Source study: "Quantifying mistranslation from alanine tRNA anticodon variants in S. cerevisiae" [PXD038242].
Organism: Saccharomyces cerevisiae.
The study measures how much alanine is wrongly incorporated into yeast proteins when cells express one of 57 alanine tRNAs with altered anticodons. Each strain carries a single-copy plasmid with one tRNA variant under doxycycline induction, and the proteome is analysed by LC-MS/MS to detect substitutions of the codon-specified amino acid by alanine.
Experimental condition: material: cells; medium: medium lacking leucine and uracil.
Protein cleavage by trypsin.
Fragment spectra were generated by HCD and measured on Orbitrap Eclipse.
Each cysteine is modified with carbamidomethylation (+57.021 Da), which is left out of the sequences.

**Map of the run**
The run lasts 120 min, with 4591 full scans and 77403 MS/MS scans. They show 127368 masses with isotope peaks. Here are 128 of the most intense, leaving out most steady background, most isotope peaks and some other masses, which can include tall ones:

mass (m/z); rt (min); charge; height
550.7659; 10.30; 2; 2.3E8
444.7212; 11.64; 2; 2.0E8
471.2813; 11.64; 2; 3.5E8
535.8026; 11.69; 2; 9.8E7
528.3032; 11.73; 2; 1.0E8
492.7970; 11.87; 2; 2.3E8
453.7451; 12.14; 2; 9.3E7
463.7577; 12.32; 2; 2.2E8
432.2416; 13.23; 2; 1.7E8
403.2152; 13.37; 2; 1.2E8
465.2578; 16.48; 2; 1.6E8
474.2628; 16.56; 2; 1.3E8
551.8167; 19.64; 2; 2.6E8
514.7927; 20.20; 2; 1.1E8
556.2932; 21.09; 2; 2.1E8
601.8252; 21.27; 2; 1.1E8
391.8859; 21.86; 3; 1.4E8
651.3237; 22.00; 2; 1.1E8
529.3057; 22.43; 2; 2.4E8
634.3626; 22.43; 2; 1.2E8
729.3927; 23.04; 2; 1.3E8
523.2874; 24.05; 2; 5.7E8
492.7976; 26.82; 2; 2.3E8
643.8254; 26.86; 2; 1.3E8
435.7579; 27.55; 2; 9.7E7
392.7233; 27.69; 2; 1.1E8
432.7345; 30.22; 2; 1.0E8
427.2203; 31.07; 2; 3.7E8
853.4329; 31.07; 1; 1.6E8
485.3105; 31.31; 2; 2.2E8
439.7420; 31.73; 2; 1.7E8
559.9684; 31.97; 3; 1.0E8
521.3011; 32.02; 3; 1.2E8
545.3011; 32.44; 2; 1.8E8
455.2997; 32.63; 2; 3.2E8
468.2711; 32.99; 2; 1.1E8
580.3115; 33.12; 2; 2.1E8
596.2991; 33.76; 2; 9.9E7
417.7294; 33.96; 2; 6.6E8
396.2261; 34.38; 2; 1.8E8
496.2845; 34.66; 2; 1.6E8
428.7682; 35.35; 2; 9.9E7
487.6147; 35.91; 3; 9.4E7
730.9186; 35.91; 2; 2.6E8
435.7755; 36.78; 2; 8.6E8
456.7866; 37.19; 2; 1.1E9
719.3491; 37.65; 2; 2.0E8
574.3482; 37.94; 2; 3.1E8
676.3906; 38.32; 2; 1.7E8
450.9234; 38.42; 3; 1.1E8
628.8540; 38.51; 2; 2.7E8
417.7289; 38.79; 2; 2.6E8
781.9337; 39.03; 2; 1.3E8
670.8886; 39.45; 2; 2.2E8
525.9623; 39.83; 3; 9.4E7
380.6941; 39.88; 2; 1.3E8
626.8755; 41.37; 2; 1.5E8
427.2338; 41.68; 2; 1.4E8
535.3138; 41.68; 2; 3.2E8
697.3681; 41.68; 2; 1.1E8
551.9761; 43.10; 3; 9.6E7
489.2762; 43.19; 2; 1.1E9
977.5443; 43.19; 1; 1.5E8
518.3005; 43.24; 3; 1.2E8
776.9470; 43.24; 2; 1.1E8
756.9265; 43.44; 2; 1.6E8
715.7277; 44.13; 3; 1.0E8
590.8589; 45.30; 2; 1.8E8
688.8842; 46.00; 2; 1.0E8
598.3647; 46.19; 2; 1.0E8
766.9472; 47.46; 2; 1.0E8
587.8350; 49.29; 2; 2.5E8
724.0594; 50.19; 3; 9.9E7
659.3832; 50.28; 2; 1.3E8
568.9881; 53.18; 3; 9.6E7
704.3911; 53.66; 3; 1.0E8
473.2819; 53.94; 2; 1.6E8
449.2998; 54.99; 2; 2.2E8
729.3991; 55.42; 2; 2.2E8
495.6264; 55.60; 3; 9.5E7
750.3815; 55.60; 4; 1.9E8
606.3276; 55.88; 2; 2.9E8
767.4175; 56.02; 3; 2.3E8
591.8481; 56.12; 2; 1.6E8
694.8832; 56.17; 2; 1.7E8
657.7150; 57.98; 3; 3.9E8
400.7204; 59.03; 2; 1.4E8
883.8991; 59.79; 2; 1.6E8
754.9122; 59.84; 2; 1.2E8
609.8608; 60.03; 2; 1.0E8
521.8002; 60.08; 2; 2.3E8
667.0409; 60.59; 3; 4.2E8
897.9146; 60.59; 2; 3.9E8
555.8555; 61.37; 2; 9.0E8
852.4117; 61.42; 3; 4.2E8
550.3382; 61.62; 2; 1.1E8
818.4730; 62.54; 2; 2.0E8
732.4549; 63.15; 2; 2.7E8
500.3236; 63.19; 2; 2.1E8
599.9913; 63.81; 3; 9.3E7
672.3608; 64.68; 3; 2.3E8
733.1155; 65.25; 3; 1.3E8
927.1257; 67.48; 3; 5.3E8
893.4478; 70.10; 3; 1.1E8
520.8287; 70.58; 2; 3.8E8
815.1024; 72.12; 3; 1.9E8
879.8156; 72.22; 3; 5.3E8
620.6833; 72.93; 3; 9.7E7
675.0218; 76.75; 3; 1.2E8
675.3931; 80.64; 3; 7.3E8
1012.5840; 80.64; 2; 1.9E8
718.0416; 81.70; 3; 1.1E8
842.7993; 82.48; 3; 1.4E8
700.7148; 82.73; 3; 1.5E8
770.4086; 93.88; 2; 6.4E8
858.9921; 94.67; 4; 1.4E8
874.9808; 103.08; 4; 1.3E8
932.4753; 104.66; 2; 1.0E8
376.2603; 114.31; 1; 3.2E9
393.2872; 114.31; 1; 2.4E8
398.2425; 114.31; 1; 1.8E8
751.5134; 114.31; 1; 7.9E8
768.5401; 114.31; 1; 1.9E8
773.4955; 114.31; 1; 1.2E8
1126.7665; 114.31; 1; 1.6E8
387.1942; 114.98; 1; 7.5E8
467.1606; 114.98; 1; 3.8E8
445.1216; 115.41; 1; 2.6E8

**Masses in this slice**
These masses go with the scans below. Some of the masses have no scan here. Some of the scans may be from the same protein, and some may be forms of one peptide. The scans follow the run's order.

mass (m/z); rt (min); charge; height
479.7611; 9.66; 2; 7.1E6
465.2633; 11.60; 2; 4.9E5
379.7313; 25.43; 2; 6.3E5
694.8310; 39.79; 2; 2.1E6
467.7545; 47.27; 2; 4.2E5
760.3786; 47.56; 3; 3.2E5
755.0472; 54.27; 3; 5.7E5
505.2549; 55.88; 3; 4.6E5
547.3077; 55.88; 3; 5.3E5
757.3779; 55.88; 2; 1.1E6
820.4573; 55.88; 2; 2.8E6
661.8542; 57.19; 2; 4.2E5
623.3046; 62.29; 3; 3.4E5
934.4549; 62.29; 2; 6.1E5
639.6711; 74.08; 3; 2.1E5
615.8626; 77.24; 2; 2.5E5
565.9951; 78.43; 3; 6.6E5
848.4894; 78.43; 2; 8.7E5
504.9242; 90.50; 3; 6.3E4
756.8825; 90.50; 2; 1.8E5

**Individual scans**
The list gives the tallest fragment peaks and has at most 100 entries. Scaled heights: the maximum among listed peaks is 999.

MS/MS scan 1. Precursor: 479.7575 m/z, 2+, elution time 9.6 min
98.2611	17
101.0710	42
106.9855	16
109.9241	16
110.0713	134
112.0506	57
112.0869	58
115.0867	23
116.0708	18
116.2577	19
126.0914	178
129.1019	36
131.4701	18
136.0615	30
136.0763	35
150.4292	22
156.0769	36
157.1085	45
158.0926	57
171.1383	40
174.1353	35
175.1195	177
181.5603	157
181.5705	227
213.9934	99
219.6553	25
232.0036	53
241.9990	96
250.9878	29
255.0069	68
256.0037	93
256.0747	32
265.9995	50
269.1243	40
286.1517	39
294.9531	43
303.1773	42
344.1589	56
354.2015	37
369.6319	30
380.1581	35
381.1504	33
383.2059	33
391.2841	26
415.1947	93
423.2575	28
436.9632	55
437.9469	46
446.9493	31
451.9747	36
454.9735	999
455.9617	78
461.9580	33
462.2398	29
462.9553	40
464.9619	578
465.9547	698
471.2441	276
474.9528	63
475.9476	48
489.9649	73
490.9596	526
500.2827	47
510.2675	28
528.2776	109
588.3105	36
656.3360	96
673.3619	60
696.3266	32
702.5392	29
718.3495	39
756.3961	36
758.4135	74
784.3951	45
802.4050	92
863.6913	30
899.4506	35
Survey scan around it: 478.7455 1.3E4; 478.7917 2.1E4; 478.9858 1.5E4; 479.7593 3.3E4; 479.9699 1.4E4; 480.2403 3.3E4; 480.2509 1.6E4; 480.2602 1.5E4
Fragment assignments:
- 175.1195: y_1
- 303.1773: y_2
- 673.3619: y_5
- 802.4050: y_6
- 286.1517: b_2
- 415.1947: b_3
- 528.2776: b_4
- 656.3360: b_5
- 784.3951: b_6
- 157.1085: y_1-18
- 158.0926: y_1-17
- 269.1243: b_2-17
- 510.2675: b_4-18
- 500.2827: a_4
- 756.3961: a_6
- 471.2441: precursor-17^2
- 101.0710: immonium Q
- 112.0869: immonium R-17
First choice: REELQQR (fairly confident, 85%); RELEQQR (doubtful, 5%)
More than one sequence is compatible with the scan.

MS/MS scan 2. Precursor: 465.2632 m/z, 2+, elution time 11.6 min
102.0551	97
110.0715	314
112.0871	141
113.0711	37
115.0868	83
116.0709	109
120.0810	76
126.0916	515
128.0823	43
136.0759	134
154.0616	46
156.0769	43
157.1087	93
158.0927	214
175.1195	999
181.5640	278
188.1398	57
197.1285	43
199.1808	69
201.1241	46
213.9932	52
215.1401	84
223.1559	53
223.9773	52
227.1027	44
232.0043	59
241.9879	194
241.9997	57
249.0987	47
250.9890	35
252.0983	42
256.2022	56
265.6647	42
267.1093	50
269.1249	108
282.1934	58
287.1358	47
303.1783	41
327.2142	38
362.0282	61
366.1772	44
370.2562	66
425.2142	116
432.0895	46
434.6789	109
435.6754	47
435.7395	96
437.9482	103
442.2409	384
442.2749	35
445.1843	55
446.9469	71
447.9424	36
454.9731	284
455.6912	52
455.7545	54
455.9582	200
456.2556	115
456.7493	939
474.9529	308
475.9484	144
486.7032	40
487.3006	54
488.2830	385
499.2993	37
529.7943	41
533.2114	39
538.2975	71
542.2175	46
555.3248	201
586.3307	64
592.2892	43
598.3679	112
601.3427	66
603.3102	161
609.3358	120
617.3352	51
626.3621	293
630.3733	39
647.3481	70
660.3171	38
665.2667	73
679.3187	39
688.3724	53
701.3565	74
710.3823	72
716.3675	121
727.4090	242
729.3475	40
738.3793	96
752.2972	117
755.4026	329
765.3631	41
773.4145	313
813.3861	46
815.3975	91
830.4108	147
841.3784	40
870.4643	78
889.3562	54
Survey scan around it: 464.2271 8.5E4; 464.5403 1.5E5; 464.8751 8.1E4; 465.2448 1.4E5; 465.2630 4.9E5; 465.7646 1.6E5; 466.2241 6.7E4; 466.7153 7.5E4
Fragment assignments:
- 175.1195: y_1
- 488.2830: y_4
- 603.3102: y_5
- 773.4145: y_6
- 327.2142: b_2
- 442.2409: b_3
- 555.3248: b_4
- 626.3621: b_5
- 755.4026: b_6
- 157.1087: y_1-18
- 158.0927: y_1-17
- 287.1358: y_2-17
- 425.2142: b_3-17
- 538.2975: b_4-17
- 609.3358: b_5-17
- 738.3793: b_6-17
- 598.3679: a_5
- 727.4090: a_6
- 456.2556: precursor-18^2
- 456.7493: precursor-17^2
- 102.0551: immonium E
- 112.0871: immonium R-17
- 126.0916: immonium K(ac)-17
First choice: RK[Acetyl]DLAER (confident, 99%)

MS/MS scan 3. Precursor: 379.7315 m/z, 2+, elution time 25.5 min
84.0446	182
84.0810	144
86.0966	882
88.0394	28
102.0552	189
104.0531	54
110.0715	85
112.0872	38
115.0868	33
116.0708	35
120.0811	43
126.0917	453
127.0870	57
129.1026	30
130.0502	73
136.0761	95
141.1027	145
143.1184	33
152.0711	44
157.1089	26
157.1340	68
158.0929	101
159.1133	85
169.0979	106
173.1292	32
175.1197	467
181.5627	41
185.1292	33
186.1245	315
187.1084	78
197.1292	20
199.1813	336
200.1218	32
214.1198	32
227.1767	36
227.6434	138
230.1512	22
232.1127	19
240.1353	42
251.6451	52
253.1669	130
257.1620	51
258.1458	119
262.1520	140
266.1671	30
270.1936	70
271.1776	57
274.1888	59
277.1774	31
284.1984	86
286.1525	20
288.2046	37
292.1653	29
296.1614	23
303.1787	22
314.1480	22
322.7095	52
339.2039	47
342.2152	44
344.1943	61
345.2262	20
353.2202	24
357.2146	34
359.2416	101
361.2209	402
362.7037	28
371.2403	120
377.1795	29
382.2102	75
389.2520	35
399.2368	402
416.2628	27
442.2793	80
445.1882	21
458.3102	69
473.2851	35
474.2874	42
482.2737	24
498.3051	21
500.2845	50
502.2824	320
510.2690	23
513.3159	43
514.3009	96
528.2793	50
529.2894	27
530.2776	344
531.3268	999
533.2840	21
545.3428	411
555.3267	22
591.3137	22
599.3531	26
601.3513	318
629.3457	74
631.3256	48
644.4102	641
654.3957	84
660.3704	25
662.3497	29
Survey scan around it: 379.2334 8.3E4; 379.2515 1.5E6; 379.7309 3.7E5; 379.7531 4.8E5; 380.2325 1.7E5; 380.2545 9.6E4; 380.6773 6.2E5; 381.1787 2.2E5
Fragment assignments:
- 175.1197: y_1
- 288.2046: y_2
- 359.2416: y_3
- 458.3102: y_4
- 545.3428: y_5
- 644.4102: y_6
- 322.7095: y_6^2
- 214.1198: b_2
- 157.1089: y_1-18
- 158.0929: y_1-17
- 270.1936: y_2-18
- 271.1776: y_2-17
- 342.2152: y_3-17
- 382.2102: b_4-18
- 186.1245: a_2
- 240.1353: SVA-18 internal
- 258.1458: SVA internal
- 284.1984: VAI internal
- 357.2146: VSVA internal
- 86.0966: immonium L/I
- 112.0872: immonium R-17
First choice: NVSVAIR (confident, 98%)

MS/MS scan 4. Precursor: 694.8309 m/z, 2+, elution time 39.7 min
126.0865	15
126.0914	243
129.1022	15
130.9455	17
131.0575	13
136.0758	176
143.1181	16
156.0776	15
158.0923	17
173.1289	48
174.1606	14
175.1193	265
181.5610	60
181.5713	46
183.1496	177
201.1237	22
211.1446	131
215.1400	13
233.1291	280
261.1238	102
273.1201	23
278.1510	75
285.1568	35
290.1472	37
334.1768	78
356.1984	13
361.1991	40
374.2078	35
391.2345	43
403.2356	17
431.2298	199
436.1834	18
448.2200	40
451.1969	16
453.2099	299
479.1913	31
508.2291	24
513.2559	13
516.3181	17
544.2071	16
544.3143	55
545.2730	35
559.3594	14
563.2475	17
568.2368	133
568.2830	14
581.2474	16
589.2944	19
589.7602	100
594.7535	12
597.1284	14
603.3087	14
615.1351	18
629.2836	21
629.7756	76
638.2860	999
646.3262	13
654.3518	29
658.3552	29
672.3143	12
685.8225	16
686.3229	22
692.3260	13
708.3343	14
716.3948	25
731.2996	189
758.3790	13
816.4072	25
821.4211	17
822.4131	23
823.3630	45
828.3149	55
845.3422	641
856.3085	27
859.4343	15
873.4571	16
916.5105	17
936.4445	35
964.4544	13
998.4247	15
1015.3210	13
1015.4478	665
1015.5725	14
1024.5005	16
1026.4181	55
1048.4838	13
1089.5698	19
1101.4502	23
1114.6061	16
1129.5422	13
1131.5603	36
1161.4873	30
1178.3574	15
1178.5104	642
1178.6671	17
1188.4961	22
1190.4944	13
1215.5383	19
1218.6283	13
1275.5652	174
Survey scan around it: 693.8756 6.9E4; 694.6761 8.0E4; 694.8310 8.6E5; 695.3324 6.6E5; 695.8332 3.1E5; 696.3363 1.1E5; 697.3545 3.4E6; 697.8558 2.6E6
Fragment assignments:
- 175.1193: y_1
- 290.1472: y_2
- 453.2099: y_3
- 568.2368: y_4
- 731.2996: y_5
- 845.3422: y_6
- 1015.4478: y_7
- 508.2291: y_7^2
- 1178.5104: y_8
- 589.7602: y_8^2
- 1275.5652: y_9
- 638.2860: y_9^2
- 211.1446: b_2
- 374.2078: b_3
- 544.3143: b_4
- 658.3552: b_5
- 821.4211: b_6
- 936.4445: b_7
- 158.0923: y_1-17
- 273.1201: y_2-17
- 436.1834: y_3-17
- 828.3149: y_6-17
- 998.4247: y_7-17
- 1161.4873: y_8-17
- 581.2474: y_8-17^2
- 629.2836: y_9-18^2
- 629.7756: y_9-17^2
- 356.1984: b_3-18
- 183.1496: a_2
- 516.3181: a_4
- 685.8225: precursor-18^2
- 233.1291: PY-28 internal
- 261.1238: PY internal
- 285.1568: K[Acetyl]N internal
- 334.1768: YK[Acetyl] internal
- 431.2298: PYK[Acetyl] internal
- 448.2200: YK[Acetyl]N internal
- 545.2730: PYK[Acetyl]N internal
- 563.2475: K[Acetyl]NYD internal
- 708.3343: PYK[Acetyl]NY internal
- 823.3630: PYK[Acetyl]NYD internal
- 126.0914: immonium K(ac)-17
- 136.0758: immonium Y
- 143.1181: immonium K(ac)
- 686.3229: precursor-18^2 M+1
First choice: LPYK[Acetyl]NYDYDR (confident, 99%)

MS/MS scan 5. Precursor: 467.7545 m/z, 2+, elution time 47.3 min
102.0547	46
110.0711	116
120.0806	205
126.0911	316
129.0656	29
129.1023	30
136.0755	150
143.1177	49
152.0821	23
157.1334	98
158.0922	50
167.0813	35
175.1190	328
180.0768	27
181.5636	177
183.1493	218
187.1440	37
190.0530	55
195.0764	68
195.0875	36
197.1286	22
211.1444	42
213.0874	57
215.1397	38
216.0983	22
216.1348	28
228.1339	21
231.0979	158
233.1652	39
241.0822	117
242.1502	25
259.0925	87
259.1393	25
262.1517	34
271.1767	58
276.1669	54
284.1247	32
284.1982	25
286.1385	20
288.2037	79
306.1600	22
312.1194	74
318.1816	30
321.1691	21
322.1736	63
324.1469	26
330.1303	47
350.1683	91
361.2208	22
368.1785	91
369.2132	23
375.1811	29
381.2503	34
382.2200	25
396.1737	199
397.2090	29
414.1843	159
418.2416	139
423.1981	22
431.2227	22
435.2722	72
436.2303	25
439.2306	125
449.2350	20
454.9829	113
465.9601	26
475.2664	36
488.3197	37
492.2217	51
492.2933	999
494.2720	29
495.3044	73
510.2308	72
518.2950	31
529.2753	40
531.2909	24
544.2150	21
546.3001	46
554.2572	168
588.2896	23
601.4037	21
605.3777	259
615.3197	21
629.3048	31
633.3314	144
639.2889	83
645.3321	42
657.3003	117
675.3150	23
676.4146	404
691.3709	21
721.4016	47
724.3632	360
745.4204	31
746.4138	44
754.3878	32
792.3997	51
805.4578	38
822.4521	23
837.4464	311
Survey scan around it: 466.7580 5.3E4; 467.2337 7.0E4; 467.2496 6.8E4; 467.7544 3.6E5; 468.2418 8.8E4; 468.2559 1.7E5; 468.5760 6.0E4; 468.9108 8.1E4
Fragment assignments:
- 175.1190: y_1
- 288.2037: y_2
- 435.2722: y_3
- 492.2933: y_4
- 605.3777: y_5
- 676.4146: y_6
- 805.4578: y_7
- 259.0925: b_2
- 330.1303: b_3
- 158.0922: y_1-17
- 271.1767: y_2-17
- 418.2416: y_3-17
- 475.2664: y_4-17
- 241.0822: b_2-18
- 312.1194: b_3-18
- 102.0547: a_1
- 231.0979: a_2
- 242.1502: AIG internal
- 318.1816: IGF internal
- 120.0806: immonium F
First choice: EEAIGFIR (confident, 99%)

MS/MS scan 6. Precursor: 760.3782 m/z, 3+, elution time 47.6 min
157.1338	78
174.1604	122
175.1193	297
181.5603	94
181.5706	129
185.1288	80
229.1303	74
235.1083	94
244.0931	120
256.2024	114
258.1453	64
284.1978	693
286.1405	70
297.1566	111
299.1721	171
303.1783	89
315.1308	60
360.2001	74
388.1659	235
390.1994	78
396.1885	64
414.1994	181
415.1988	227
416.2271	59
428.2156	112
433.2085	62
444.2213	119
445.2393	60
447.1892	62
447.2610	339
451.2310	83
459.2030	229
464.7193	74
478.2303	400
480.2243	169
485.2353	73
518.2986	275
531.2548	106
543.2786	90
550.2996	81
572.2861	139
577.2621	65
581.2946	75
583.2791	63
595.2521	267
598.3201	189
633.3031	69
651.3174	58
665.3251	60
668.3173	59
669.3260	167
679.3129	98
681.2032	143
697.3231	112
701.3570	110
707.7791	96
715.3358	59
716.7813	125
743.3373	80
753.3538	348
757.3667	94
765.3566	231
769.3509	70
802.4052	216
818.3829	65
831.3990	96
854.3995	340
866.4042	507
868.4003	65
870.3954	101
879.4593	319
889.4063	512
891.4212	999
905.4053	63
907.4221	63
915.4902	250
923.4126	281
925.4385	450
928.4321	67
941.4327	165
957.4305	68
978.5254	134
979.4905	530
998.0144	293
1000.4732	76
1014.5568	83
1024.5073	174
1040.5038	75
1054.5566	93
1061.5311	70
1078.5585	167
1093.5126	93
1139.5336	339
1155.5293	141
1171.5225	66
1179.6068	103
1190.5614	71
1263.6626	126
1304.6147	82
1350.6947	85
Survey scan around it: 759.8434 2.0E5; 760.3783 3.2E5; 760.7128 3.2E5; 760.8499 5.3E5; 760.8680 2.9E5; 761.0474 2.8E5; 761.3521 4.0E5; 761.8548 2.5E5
Fragment assignments:
- 175.1193: y_1
- 480.2243: y_4
- 595.2521: y_5
- 765.3566: y_6
- 866.4042: y_7
- 979.4905: y_8
- 1078.5585: y_9
- 1179.6068: y_10
- 388.1659: b_3
- 459.2030: b_4
- 572.2861: b_5
- 757.3667: b_7
- 928.4321: b_10
- 464.7193: b_10^2
- 416.2271: y_4-64
- 531.2548: y_5-64
- 701.3570: y_6-64
- 802.4052: y_7-64
- 915.4902: y_8-64
- 1014.5568: y_9-64
- 1061.5311: y_9-17
- 668.3173: b_6-18
- 299.1721: AIN internal
First choice: GCK[Acetyl]AINAGGGATTVLTK[Acetyl]DGM[Oxidation]TR (fairly confident, 90%)

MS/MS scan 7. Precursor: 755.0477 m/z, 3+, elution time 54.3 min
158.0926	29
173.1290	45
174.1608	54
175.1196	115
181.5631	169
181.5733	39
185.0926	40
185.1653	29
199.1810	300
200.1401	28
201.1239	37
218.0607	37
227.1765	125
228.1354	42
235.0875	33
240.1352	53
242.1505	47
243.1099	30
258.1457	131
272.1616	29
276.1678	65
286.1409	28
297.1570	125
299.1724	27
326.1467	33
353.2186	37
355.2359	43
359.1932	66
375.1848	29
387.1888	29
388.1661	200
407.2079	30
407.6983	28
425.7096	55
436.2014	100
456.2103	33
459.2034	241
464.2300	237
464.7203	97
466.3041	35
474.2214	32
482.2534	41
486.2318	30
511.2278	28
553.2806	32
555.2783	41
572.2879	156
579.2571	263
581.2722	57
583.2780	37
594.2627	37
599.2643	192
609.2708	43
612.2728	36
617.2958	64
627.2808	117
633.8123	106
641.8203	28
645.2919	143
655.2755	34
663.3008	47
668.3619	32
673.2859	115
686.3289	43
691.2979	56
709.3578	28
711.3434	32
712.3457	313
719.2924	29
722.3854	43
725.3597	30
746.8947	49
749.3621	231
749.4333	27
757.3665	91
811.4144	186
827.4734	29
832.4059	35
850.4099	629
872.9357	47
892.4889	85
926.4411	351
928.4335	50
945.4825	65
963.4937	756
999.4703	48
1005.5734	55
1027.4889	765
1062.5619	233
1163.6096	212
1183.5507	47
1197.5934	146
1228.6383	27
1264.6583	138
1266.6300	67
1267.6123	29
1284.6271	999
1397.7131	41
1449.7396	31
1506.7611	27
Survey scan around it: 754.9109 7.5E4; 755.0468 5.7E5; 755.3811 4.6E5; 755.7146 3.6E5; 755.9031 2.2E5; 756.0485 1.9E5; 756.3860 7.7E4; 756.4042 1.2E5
Compared with scan 6, this peptide measures about 15.99 Da lighter. Shared peaks include that scan's b_3, b_4, b_5, b_7, b_10, b_10^2 and y_1. Shifted by that mass: that scan's y_4 to 464.2300, y_5 to 579.2571, y_6 to 749.3621, y_7 to 850.4099, y_8 to 963.4937.
Fragment assignments:
- 175.1196: y_1
- 276.1678: y_2
- 407.2079: y_3
- 464.2300: y_4
- 579.2571: y_5
- 749.3621: y_6
- 375.1848: y_6^2
- 850.4099: y_7
- 425.7096: y_7^2
- 963.4937: y_8
- 482.2534: y_8^2
- 1062.5619: y_9
- 1163.6096: y_10
- 1264.6583: y_11
- 1449.7396: y_14
- 1506.7611: y_15
- 218.0607: b_2
- 388.1661: b_3
- 459.2034: b_4
- 572.2879: b_5
- 686.3289: b_6
- 757.3665: b_7
- 407.6983: b_8^2
- 928.4335: b_10
- 464.7203: b_10^2
- 999.4703: b_11
- 158.0926: y_1-17
- 832.4059: y_7-18
- 945.4825: y_8-18
- 456.2103: b_10-17^2
- 1183.5507: b_13-18
- 641.8203: b_14-18^2
- 173.1290: TV-28 internal
- 200.1401: IN-28 internal
- 201.1239: TV internal
- 228.1354: IN internal
- 242.1505: K[Acetyl]A internal
- 243.1099: NAG internal
- 258.1457: K[Acetyl]D-28 internal
- 272.1616: TK[Acetyl] internal
- 286.1409: K[Acetyl]D internal
- 299.1724: AIN internal
- 355.2359: K[Acetyl]AI internal
- 387.1888: TK[Acetyl]D internal
First choice: GCK[Acetyl]AINAGGGATTVLTK[Acetyl]DGMTR (fairly confident, 90%)

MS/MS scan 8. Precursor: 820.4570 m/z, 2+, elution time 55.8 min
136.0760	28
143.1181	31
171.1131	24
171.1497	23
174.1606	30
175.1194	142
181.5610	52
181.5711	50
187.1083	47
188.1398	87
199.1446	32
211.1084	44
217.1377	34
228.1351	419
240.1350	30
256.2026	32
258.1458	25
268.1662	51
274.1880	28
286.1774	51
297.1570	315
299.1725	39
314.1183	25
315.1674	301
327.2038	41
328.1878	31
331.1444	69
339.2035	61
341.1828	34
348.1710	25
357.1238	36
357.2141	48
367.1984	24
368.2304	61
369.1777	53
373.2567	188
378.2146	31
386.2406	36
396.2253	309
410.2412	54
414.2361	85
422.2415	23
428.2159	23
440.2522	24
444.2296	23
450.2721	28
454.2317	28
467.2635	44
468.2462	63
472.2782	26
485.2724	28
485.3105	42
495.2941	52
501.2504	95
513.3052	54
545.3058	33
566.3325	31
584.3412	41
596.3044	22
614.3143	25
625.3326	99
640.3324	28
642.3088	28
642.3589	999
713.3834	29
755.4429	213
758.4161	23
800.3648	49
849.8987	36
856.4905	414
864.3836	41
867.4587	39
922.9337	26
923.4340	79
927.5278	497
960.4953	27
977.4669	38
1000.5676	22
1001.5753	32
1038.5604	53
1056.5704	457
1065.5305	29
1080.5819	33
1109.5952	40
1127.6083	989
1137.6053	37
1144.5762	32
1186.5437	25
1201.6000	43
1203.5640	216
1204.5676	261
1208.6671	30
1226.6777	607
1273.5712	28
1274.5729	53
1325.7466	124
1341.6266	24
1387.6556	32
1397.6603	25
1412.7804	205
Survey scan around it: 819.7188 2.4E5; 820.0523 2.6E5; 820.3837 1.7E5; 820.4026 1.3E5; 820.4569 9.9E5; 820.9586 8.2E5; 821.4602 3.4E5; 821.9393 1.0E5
Fragment assignments:
- 175.1194: y_1
- 274.1880: y_2
- 373.2567: y_3
- 545.3058: y_5
- 642.3589: y_6
- 755.4429: y_7
- 856.4905: y_8
- 927.5278: y_9
- 1056.5704: y_10
- 1127.6083: y_11
- 1226.6777: y_12
- 1325.7466: y_13
- 1412.7804: y_14
- 228.1351: b_2
- 315.1674: b_3
- 414.2361: b_4
- 513.3052: b_5
- 584.3412: b_6
- 713.3834: b_7
- 625.3326: y_6-17
- 1038.5604: y_10-18
- 1109.5952: y_11-18
- 1208.6671: y_12-18
- 211.1084: b_2-17
- 297.1570: b_3-18
- 396.2253: b_4-18
- 495.2941: b_5-18
- 566.3325: b_6-18
- 867.4587: b_9-18
- 386.2406: a_4
- 485.3105: a_5
- 171.1131: VA internal
- 171.1497: VV-28 internal
- 187.1083: SV internal
- 199.1446: VV internal
- 240.1350: K[Acetyl]S-18 internal
- 258.1458: K[Acetyl]S internal
- 268.1662: IPG internal
- 286.1774: SVV internal
- 339.2035: K[Acetyl]SV-18 internal
- 357.2141: K[Acetyl]SV internal
- 369.1777: PGDV internal
- 468.2462: PGDVV internal
- 143.1181: immonium K(ac)
First choice: GK[Acetyl]SVVAEATIPGDVVR (confident, 99%)

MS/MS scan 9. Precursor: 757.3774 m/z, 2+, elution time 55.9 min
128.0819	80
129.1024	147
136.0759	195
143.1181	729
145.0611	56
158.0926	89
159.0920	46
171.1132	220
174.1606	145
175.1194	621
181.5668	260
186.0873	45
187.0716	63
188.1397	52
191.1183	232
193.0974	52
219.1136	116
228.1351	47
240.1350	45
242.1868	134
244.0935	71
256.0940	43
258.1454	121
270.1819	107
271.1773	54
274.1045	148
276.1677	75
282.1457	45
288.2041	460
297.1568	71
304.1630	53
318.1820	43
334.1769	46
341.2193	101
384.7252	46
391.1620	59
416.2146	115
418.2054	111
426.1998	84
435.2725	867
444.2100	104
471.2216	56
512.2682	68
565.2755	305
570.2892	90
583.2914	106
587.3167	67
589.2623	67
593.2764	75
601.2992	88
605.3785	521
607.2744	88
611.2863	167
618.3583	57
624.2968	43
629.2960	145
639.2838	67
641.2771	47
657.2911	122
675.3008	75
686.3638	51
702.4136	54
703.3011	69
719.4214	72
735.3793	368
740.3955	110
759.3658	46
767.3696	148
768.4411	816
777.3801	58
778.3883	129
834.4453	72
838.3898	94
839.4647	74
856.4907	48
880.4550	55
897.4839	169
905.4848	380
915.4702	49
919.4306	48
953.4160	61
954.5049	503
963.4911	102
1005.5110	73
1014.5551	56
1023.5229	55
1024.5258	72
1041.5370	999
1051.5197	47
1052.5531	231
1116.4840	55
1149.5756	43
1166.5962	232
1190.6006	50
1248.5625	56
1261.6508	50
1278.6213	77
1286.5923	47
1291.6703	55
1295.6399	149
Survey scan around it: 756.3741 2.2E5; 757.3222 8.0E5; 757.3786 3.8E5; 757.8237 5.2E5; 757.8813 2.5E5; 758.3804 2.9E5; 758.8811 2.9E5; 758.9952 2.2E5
Fragment assignments:
- 175.1194: y_1
- 304.1630: y_2
- 418.2054: y_3
- 565.2755: y_4
- 735.3793: y_5
- 905.4848: y_6
- 1052.5531: y_7
- 1166.5962: y_8
- 1295.6399: y_9
- 219.1136: b_2
- 158.0926: y_1-17
- 1149.5756: y_8-17
- 1278.6213: y_9-17
- 191.1183: a_2
- 391.1620: FEN internal
- 143.1181: immonium K(ac)
First choice: AFENFK[Acetyl]K[Acetyl]FNER (fairly confident, 90%)

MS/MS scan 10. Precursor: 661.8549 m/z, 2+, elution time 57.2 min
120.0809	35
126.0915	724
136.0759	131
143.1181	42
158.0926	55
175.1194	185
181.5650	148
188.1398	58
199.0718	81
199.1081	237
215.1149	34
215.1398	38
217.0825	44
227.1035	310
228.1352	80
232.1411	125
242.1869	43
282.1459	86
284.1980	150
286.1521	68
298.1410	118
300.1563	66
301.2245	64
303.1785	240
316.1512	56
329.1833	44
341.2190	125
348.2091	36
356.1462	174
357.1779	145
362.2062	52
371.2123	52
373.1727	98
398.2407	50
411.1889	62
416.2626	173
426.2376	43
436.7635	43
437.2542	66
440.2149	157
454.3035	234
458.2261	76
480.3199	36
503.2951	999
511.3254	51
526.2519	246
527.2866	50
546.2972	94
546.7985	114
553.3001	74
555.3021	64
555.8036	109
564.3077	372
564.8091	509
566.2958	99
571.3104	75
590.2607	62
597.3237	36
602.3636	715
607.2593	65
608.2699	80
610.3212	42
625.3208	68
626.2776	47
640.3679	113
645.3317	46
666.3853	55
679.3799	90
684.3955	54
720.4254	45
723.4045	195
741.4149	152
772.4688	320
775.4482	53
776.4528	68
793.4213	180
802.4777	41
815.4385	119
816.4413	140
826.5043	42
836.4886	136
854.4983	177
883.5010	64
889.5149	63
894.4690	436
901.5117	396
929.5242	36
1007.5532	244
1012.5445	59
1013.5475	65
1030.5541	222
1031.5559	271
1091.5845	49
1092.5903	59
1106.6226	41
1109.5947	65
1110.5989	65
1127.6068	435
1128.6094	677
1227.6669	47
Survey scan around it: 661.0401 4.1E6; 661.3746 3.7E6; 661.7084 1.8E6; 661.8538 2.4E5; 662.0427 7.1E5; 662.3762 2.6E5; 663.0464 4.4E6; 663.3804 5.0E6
Fragment assignments:
- 175.1194: y_1
- 437.2542: y_3
- 566.2958: y_4
- 679.3799: y_5
- 793.4213: y_6
- 894.4690: y_7
- 1007.5532: y_8
- 1106.6226: y_9
- 217.0825: b_2
- 316.1512: b_3
- 158.0926: y_1-17
- 199.0718: b_2-18
- 298.1410: b_3-18
- 136.0759: immonium Y
First choice: ESVLTNIEVYR (fairly confident, 90%)

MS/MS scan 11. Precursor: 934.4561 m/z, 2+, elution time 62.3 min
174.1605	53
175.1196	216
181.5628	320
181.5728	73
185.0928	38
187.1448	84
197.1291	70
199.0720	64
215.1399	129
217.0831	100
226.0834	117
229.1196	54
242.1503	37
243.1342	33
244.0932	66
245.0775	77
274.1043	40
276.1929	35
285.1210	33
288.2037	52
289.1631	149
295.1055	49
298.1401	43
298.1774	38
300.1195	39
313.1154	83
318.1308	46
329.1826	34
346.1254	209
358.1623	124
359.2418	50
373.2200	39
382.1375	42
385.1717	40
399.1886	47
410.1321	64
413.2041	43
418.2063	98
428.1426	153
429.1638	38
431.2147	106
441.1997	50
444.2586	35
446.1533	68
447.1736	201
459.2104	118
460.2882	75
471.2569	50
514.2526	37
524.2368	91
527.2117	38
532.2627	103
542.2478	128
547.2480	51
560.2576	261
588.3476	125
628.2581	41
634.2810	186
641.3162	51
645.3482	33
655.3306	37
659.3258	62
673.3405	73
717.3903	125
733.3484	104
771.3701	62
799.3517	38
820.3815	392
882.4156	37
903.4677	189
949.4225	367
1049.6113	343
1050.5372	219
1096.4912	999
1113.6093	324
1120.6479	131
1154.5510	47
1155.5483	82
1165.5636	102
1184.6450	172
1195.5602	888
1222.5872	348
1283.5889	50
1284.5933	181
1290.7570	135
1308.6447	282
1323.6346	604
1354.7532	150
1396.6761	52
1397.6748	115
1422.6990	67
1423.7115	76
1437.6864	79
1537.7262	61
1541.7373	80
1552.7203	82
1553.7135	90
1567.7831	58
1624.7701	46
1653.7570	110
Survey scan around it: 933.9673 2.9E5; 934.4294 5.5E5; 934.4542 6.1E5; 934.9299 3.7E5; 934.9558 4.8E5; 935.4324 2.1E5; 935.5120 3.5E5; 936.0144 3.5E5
Fragment assignments:
- 175.1196: y_1
- 289.1631: y_3
- 418.2063: y_4
- 547.2480: y_5
- 634.2810: y_6
- 733.3484: y_7
- 820.3815: y_8
- 949.4225: y_9
- 1096.4912: y_10
- 1195.5602: y_11
- 1308.6447: y_12
- 1437.6864: y_13
- 1552.7203: y_14
- 1653.7570: y_15
- 215.1399: b_2
- 431.2147: b_4
- 560.2576: b_5
- 673.3405: b_6
- 197.1291: b_2-18
- 298.1774: b_3-18
- 413.2041: b_4-18
- 542.2478: b_5-18
- 655.3306: b_6-18
- 187.1448: a_2
- 532.2627: a_5
- 645.3482: a_6
- 199.0720: TD-18 internal
- 217.0831: TD internal
- 243.1342: EI internal
- 245.0775: DE internal
- 300.1195: TTD-18 internal
- 318.1308: TTD internal
- 346.1254: TDE internal
- 358.1623: DEI internal
- 447.1736: TTDE internal
- 459.2104: TDEI internal
- 1553.7135: y_14 M+1
First choice: ITTDEIVFESVSEEGGR (confident, 99%)
Probably co-isolated: ENSDVTGDFWEQTAIR, 2+, precursor 934.43. Ions: b_2 244.0932, y_2 288.2037, y_3 359.2418, b_4 446.1533, y_4 460.2882, y_5 588.3476, y_6 717.3903, y_7 903.4677, y_8 1050.5372, y_9 1165.5636, y_10 1222.5872, y_11 1323.6346, y_12 1422.6990, y_13 1537.7262, y_14 1624.7701

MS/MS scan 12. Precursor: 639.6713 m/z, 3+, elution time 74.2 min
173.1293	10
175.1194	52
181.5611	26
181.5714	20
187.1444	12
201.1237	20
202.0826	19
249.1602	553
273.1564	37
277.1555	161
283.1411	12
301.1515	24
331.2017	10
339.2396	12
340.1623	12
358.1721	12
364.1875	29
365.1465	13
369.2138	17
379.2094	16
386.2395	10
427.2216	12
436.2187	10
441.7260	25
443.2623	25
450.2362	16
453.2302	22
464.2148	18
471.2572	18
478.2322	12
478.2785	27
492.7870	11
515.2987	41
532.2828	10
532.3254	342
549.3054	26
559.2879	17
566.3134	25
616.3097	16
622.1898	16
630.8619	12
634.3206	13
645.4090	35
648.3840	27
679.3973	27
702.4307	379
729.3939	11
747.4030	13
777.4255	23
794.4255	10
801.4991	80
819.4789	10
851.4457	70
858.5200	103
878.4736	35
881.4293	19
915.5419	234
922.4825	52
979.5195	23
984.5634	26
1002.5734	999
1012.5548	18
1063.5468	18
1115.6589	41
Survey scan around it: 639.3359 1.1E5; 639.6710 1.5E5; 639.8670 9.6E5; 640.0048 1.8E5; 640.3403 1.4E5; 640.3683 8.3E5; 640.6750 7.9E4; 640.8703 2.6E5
Fragment assignments:
- 175.1194: y_1
- 453.2302: y_3
- 566.3134: y_4
- 679.3973: y_5
- 794.4255: y_6
- 851.4457: y_7
- 922.4825: y_8
- 379.2094: b_3
- 881.4293: b_7
First choice: LQHIQTCLAGDLLFMR at M+1 (fairly confident, 90%)

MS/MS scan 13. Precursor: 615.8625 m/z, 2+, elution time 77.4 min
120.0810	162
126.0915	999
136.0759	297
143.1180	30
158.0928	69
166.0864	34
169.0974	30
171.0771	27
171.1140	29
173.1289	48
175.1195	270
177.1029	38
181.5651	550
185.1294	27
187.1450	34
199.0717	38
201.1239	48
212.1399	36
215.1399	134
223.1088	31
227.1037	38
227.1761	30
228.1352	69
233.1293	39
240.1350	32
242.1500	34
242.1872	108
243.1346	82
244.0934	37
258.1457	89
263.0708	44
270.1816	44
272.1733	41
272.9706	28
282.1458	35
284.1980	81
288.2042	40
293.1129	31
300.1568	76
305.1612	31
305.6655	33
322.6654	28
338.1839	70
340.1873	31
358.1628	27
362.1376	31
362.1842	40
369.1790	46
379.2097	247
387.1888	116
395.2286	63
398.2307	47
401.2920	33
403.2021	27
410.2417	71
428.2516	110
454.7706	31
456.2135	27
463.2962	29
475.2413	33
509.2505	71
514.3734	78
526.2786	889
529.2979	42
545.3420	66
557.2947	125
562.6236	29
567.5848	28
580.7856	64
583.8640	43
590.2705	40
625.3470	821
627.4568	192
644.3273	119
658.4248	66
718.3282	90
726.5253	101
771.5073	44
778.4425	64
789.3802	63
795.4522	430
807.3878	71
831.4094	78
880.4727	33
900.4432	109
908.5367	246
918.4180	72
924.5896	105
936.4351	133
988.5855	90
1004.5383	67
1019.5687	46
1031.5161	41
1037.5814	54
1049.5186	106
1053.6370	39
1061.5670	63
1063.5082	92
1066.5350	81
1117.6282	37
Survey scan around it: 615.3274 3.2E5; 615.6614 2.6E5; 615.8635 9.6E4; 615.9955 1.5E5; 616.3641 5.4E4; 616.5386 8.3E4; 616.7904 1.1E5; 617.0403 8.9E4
Fragment assignments:
- 175.1195: y_1
- 288.2042: y_2
- 401.2920: y_3
- 514.3734: y_4
- 627.4568: y_5
- 726.5253: y_6
- 988.5855: y_8
- 1117.6282: y_9
- 243.1346: b_2
- 358.1628: b_3
- 158.0928: y_1-17
- 924.5896: y_8-64
- 1053.6370: y_9-64
- 215.1399: a_2
- 583.8640: precursor-64^2
First choice: IEDM[Oxidation]VLLLLR (fairly confident, 90%)

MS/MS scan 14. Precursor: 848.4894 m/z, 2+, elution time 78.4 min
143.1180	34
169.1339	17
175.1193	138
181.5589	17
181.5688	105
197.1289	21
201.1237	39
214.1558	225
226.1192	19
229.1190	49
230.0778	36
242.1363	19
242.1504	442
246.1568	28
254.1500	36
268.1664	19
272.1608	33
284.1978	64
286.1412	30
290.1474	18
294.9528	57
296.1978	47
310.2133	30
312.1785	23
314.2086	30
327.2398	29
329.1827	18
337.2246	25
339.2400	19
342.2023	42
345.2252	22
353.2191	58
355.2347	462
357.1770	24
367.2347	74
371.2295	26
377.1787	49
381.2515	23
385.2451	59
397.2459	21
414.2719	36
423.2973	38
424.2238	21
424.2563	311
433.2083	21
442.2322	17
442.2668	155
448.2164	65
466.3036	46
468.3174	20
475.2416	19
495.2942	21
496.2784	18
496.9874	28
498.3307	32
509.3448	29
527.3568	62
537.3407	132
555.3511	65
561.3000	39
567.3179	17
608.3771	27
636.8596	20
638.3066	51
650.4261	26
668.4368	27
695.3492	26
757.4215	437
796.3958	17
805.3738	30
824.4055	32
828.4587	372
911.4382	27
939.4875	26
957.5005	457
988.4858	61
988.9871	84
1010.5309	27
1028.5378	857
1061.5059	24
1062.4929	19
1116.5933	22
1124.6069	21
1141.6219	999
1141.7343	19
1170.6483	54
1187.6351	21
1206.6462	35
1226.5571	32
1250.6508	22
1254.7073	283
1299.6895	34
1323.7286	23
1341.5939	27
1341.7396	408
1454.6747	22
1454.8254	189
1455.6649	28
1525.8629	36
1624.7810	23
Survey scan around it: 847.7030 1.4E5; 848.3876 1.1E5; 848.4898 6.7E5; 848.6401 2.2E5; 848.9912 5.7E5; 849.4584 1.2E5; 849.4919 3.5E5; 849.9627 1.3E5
Fragment assignments:
- 175.1193: y_1
- 290.1474: y_2
- 377.1787: y_3
- 448.2164: y_4
- 561.3000: y_5
- 757.4215: y_7
- 828.4587: y_8
- 957.5005: y_9
- 1028.5378: y_10
- 1141.6219: y_11
- 1254.7073: y_12
- 1341.7396: y_13
- 1454.8254: y_14
- 1525.8629: y_15
- 242.1504: b_2
- 355.2347: b_3
- 442.2668: b_4
- 555.3511: b_5
- 668.4368: b_6
- 939.4875: y_9-18
- 1010.5309: y_10-18
- 1124.6069: y_11-17
- 1323.7286: y_13-18
- 337.2246: b_3-18
- 424.2563: b_4-18
- 537.3407: b_5-18
- 650.4261: b_6-18
- 143.1180: a_1
- 214.1558: a_2
- 327.2398: a_3
- 414.2719: a_4
- 527.3568: a_5
- 169.1339: PV-28 internal
- 197.1289: PV internal
- 201.1237: LS internal
- 254.1500: ALS-18 internal
- 268.1664: APV internal
- 272.1608: ALS internal
- 284.1978: VLA internal
- 296.1978: LSI-18 internal
- 310.2133: PVL internal
- 314.2086: LSI internal
- 371.2295: VLAS internal
- 381.2515: APVL internal
- 385.2451: ALSI internal
First choice: K[Acetyl]ALSILAEAPVLASDR (confident, 99%)

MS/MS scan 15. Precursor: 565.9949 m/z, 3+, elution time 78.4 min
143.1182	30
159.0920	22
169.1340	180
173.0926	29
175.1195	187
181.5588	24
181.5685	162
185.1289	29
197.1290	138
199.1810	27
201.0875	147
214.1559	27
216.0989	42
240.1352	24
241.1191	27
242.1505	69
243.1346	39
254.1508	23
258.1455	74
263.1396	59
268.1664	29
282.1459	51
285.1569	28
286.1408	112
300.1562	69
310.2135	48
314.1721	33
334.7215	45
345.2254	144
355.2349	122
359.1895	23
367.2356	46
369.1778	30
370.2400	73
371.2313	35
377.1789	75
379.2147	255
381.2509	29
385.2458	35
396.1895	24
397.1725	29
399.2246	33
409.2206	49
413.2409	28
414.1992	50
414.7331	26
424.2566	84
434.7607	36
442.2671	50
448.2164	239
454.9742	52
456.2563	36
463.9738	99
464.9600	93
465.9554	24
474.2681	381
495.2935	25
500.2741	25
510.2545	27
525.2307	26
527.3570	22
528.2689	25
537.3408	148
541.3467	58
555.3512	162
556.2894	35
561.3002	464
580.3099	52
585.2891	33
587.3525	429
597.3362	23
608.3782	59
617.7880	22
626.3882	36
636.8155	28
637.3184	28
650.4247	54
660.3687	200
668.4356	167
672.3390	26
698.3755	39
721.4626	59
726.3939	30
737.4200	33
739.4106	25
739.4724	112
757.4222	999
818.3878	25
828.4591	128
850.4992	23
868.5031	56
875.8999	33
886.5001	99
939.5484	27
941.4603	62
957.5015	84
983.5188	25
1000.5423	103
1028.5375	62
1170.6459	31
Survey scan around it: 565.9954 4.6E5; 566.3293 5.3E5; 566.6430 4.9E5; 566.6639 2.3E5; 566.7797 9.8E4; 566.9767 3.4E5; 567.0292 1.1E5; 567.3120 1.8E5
The same neutral mass as scan 14, in a different charge state and at about the same time. The peaks in common include that scan's y_1, y_3, y_4, y_5, y_7, y_8, y_9 and y_10.
Fragment assignments:
- 175.1195: y_1
- 377.1789: y_3
- 448.2164: y_4
- 561.3002: y_5
- 660.3687: y_6
- 757.4222: y_7
- 379.2147: y_7^2
- 828.4591: y_8
- 414.7331: y_8^2
- 957.5015: y_9
- 1028.5375: y_10
- 242.1505: b_2
- 355.2349: b_3
- 442.2671: b_4
- 555.3512: b_5
- 668.4356: b_6
- 334.7215: b_6^2
- 739.4724: b_7
- 370.2400: b_7^2
- 434.7607: b_8^2
- 939.5484: b_9
- 216.0989: y_4-17^2
- 739.4106: y_7-18
- 424.2566: b_4-18
- 537.3408: b_5-18
- 650.4247: b_6-18
- 721.4626: b_7-18
- 850.4992: b_8-18
- 143.1182: a_1
- 214.1559: a_2
- 527.3570: a_5
- 169.1340: PV-28 internal
- 173.0926: AE-28 internal
- 185.1289: AL internal
- 197.1290: PV internal
- 201.0875: AE internal
- 268.1664: APV internal
- 310.2135: PVL internal
- 314.1721: LAE internal
- 369.1778: AEAP internal
- 371.2313: VLAS internal
- 381.2509: APVL internal
- 385.2458: ALSI internal
First choice: K[Acetyl]ALSILAEAPVLASDR (confident, 98%)

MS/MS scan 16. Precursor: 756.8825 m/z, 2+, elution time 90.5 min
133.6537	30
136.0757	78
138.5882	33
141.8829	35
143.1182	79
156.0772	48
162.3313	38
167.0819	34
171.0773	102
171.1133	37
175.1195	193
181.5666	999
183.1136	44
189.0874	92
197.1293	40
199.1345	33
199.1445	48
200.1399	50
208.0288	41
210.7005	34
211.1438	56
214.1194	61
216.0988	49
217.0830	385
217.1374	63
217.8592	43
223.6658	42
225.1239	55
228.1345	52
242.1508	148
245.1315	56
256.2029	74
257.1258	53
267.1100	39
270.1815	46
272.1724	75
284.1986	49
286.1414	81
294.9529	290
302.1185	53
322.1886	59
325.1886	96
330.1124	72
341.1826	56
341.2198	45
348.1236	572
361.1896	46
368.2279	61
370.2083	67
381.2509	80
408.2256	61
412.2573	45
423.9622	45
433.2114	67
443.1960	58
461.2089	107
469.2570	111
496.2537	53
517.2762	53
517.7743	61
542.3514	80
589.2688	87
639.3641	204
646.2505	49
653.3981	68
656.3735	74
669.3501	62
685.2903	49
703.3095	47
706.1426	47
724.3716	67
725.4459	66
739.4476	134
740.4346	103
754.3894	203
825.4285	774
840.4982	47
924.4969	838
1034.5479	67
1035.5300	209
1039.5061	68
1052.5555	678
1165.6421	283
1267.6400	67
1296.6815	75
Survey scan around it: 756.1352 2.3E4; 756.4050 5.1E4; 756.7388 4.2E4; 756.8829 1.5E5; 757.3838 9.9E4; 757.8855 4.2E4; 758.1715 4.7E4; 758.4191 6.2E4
Fragment assignments:
- 175.1195: y_1
- 322.1886: y_2
- 469.2570: y_3
- 639.3641: y_4
- 754.3894: y_5
- 825.4285: y_6
- 924.4969: y_7
- 1052.5555: y_8
- 1165.6421: y_9
- 1296.6815: y_10
- 217.0830: b_2
- 348.1236: b_3
- 461.2089: b_4
- 589.2688: b_5
- 1034.5479: y_8-18
- 1035.5300: y_8-17
- 517.7743: y_8-18^2
- 330.1124: b_3-18
- 443.1960: b_4-18
- 189.0874: a_2
- 433.2114: a_4
- 171.1133: VA internal
- 200.1399: QV-28 internal
- 217.1374: ML-28 internal
- 228.1345: QV internal
- 242.1508: LQ internal
- 245.1315: ML internal
- 286.1414: DK[Acetyl] internal
- 341.2198: LQV internal
- 412.2573: LQVA internal
- 143.1182: immonium K(ac)
First choice: TDMLQVADK[Acetyl]FFR (confident, 99%)

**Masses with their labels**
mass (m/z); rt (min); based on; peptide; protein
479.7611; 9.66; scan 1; REELQQR; SMC3
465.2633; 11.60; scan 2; RK[Acetyl]DLAER; SMC3
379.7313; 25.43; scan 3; NVSVAIR; HMG1
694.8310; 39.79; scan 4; LPYK[Acetyl]NYDYDR; HMG1
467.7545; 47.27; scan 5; EEAIGFIR; SMC3
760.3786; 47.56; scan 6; GCK[Acetyl]AINAGGGATTVLTK[Acetyl]DGM[Oxidation]TR; HMG1 (or a close relative)
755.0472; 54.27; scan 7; GCK[Acetyl]AINAGGGATTVLTK[Acetyl]DGMTR; HMG1 (or a close relative)
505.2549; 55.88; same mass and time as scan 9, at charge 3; AFENFK[Acetyl]K[Acetyl]FNER; SMC3
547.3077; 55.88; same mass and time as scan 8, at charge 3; GK[Acetyl]SVVAEATIPGDVVR; HMG1
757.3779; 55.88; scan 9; AFENFK[Acetyl]K[Acetyl]FNER; SMC3
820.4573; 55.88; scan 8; GK[Acetyl]SVVAEATIPGDVVR; HMG1
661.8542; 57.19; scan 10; ESVLTNIEVYR; SMC3
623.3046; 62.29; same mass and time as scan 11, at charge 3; ITTDEIVFESVSEEGGR; HMG1
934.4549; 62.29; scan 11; ITTDEIVFESVSEEGGR; HMG1
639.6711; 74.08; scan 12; LQHIQTCLAGDLLFMR at M+1; HMG1 (or a close relative)
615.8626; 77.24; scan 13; IEDM[Oxidation]VLLLLR; HMG1
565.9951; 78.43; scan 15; K[Acetyl]ALSILAEAPVLASDR; HMG1
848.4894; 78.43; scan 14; K[Acetyl]ALSILAEAPVLASDR; HMG1
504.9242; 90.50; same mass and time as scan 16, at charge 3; TDMLQVADK[Acetyl]FFR; SMC3
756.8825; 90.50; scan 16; TDMLQVADK[Acetyl]FFR; SMC3

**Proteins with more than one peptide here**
- Scans 1, 2, 5, 9, 10 and 16: 6 peptides of Structural maintenance of chromosomes protein 3 (SMC3, P47037). These scans cover residues 734-744, 947-953, 998-1015, 1188-1199 and 1215-1222 of its 1230 residues.
- Scans 3, 4, 6, 7, 8, 11, 12, 13, 14 and 15: 8 peptides of 3-hydroxy-3-methylglutaryl-coenzyme A reductase 1 (HMG1, P12683). These scans cover residues 288-304, 480-496, 651-676, 724-745, 786-801 and 860-875 of its 1054 residues. 2 of the peptides could also come from a close relative.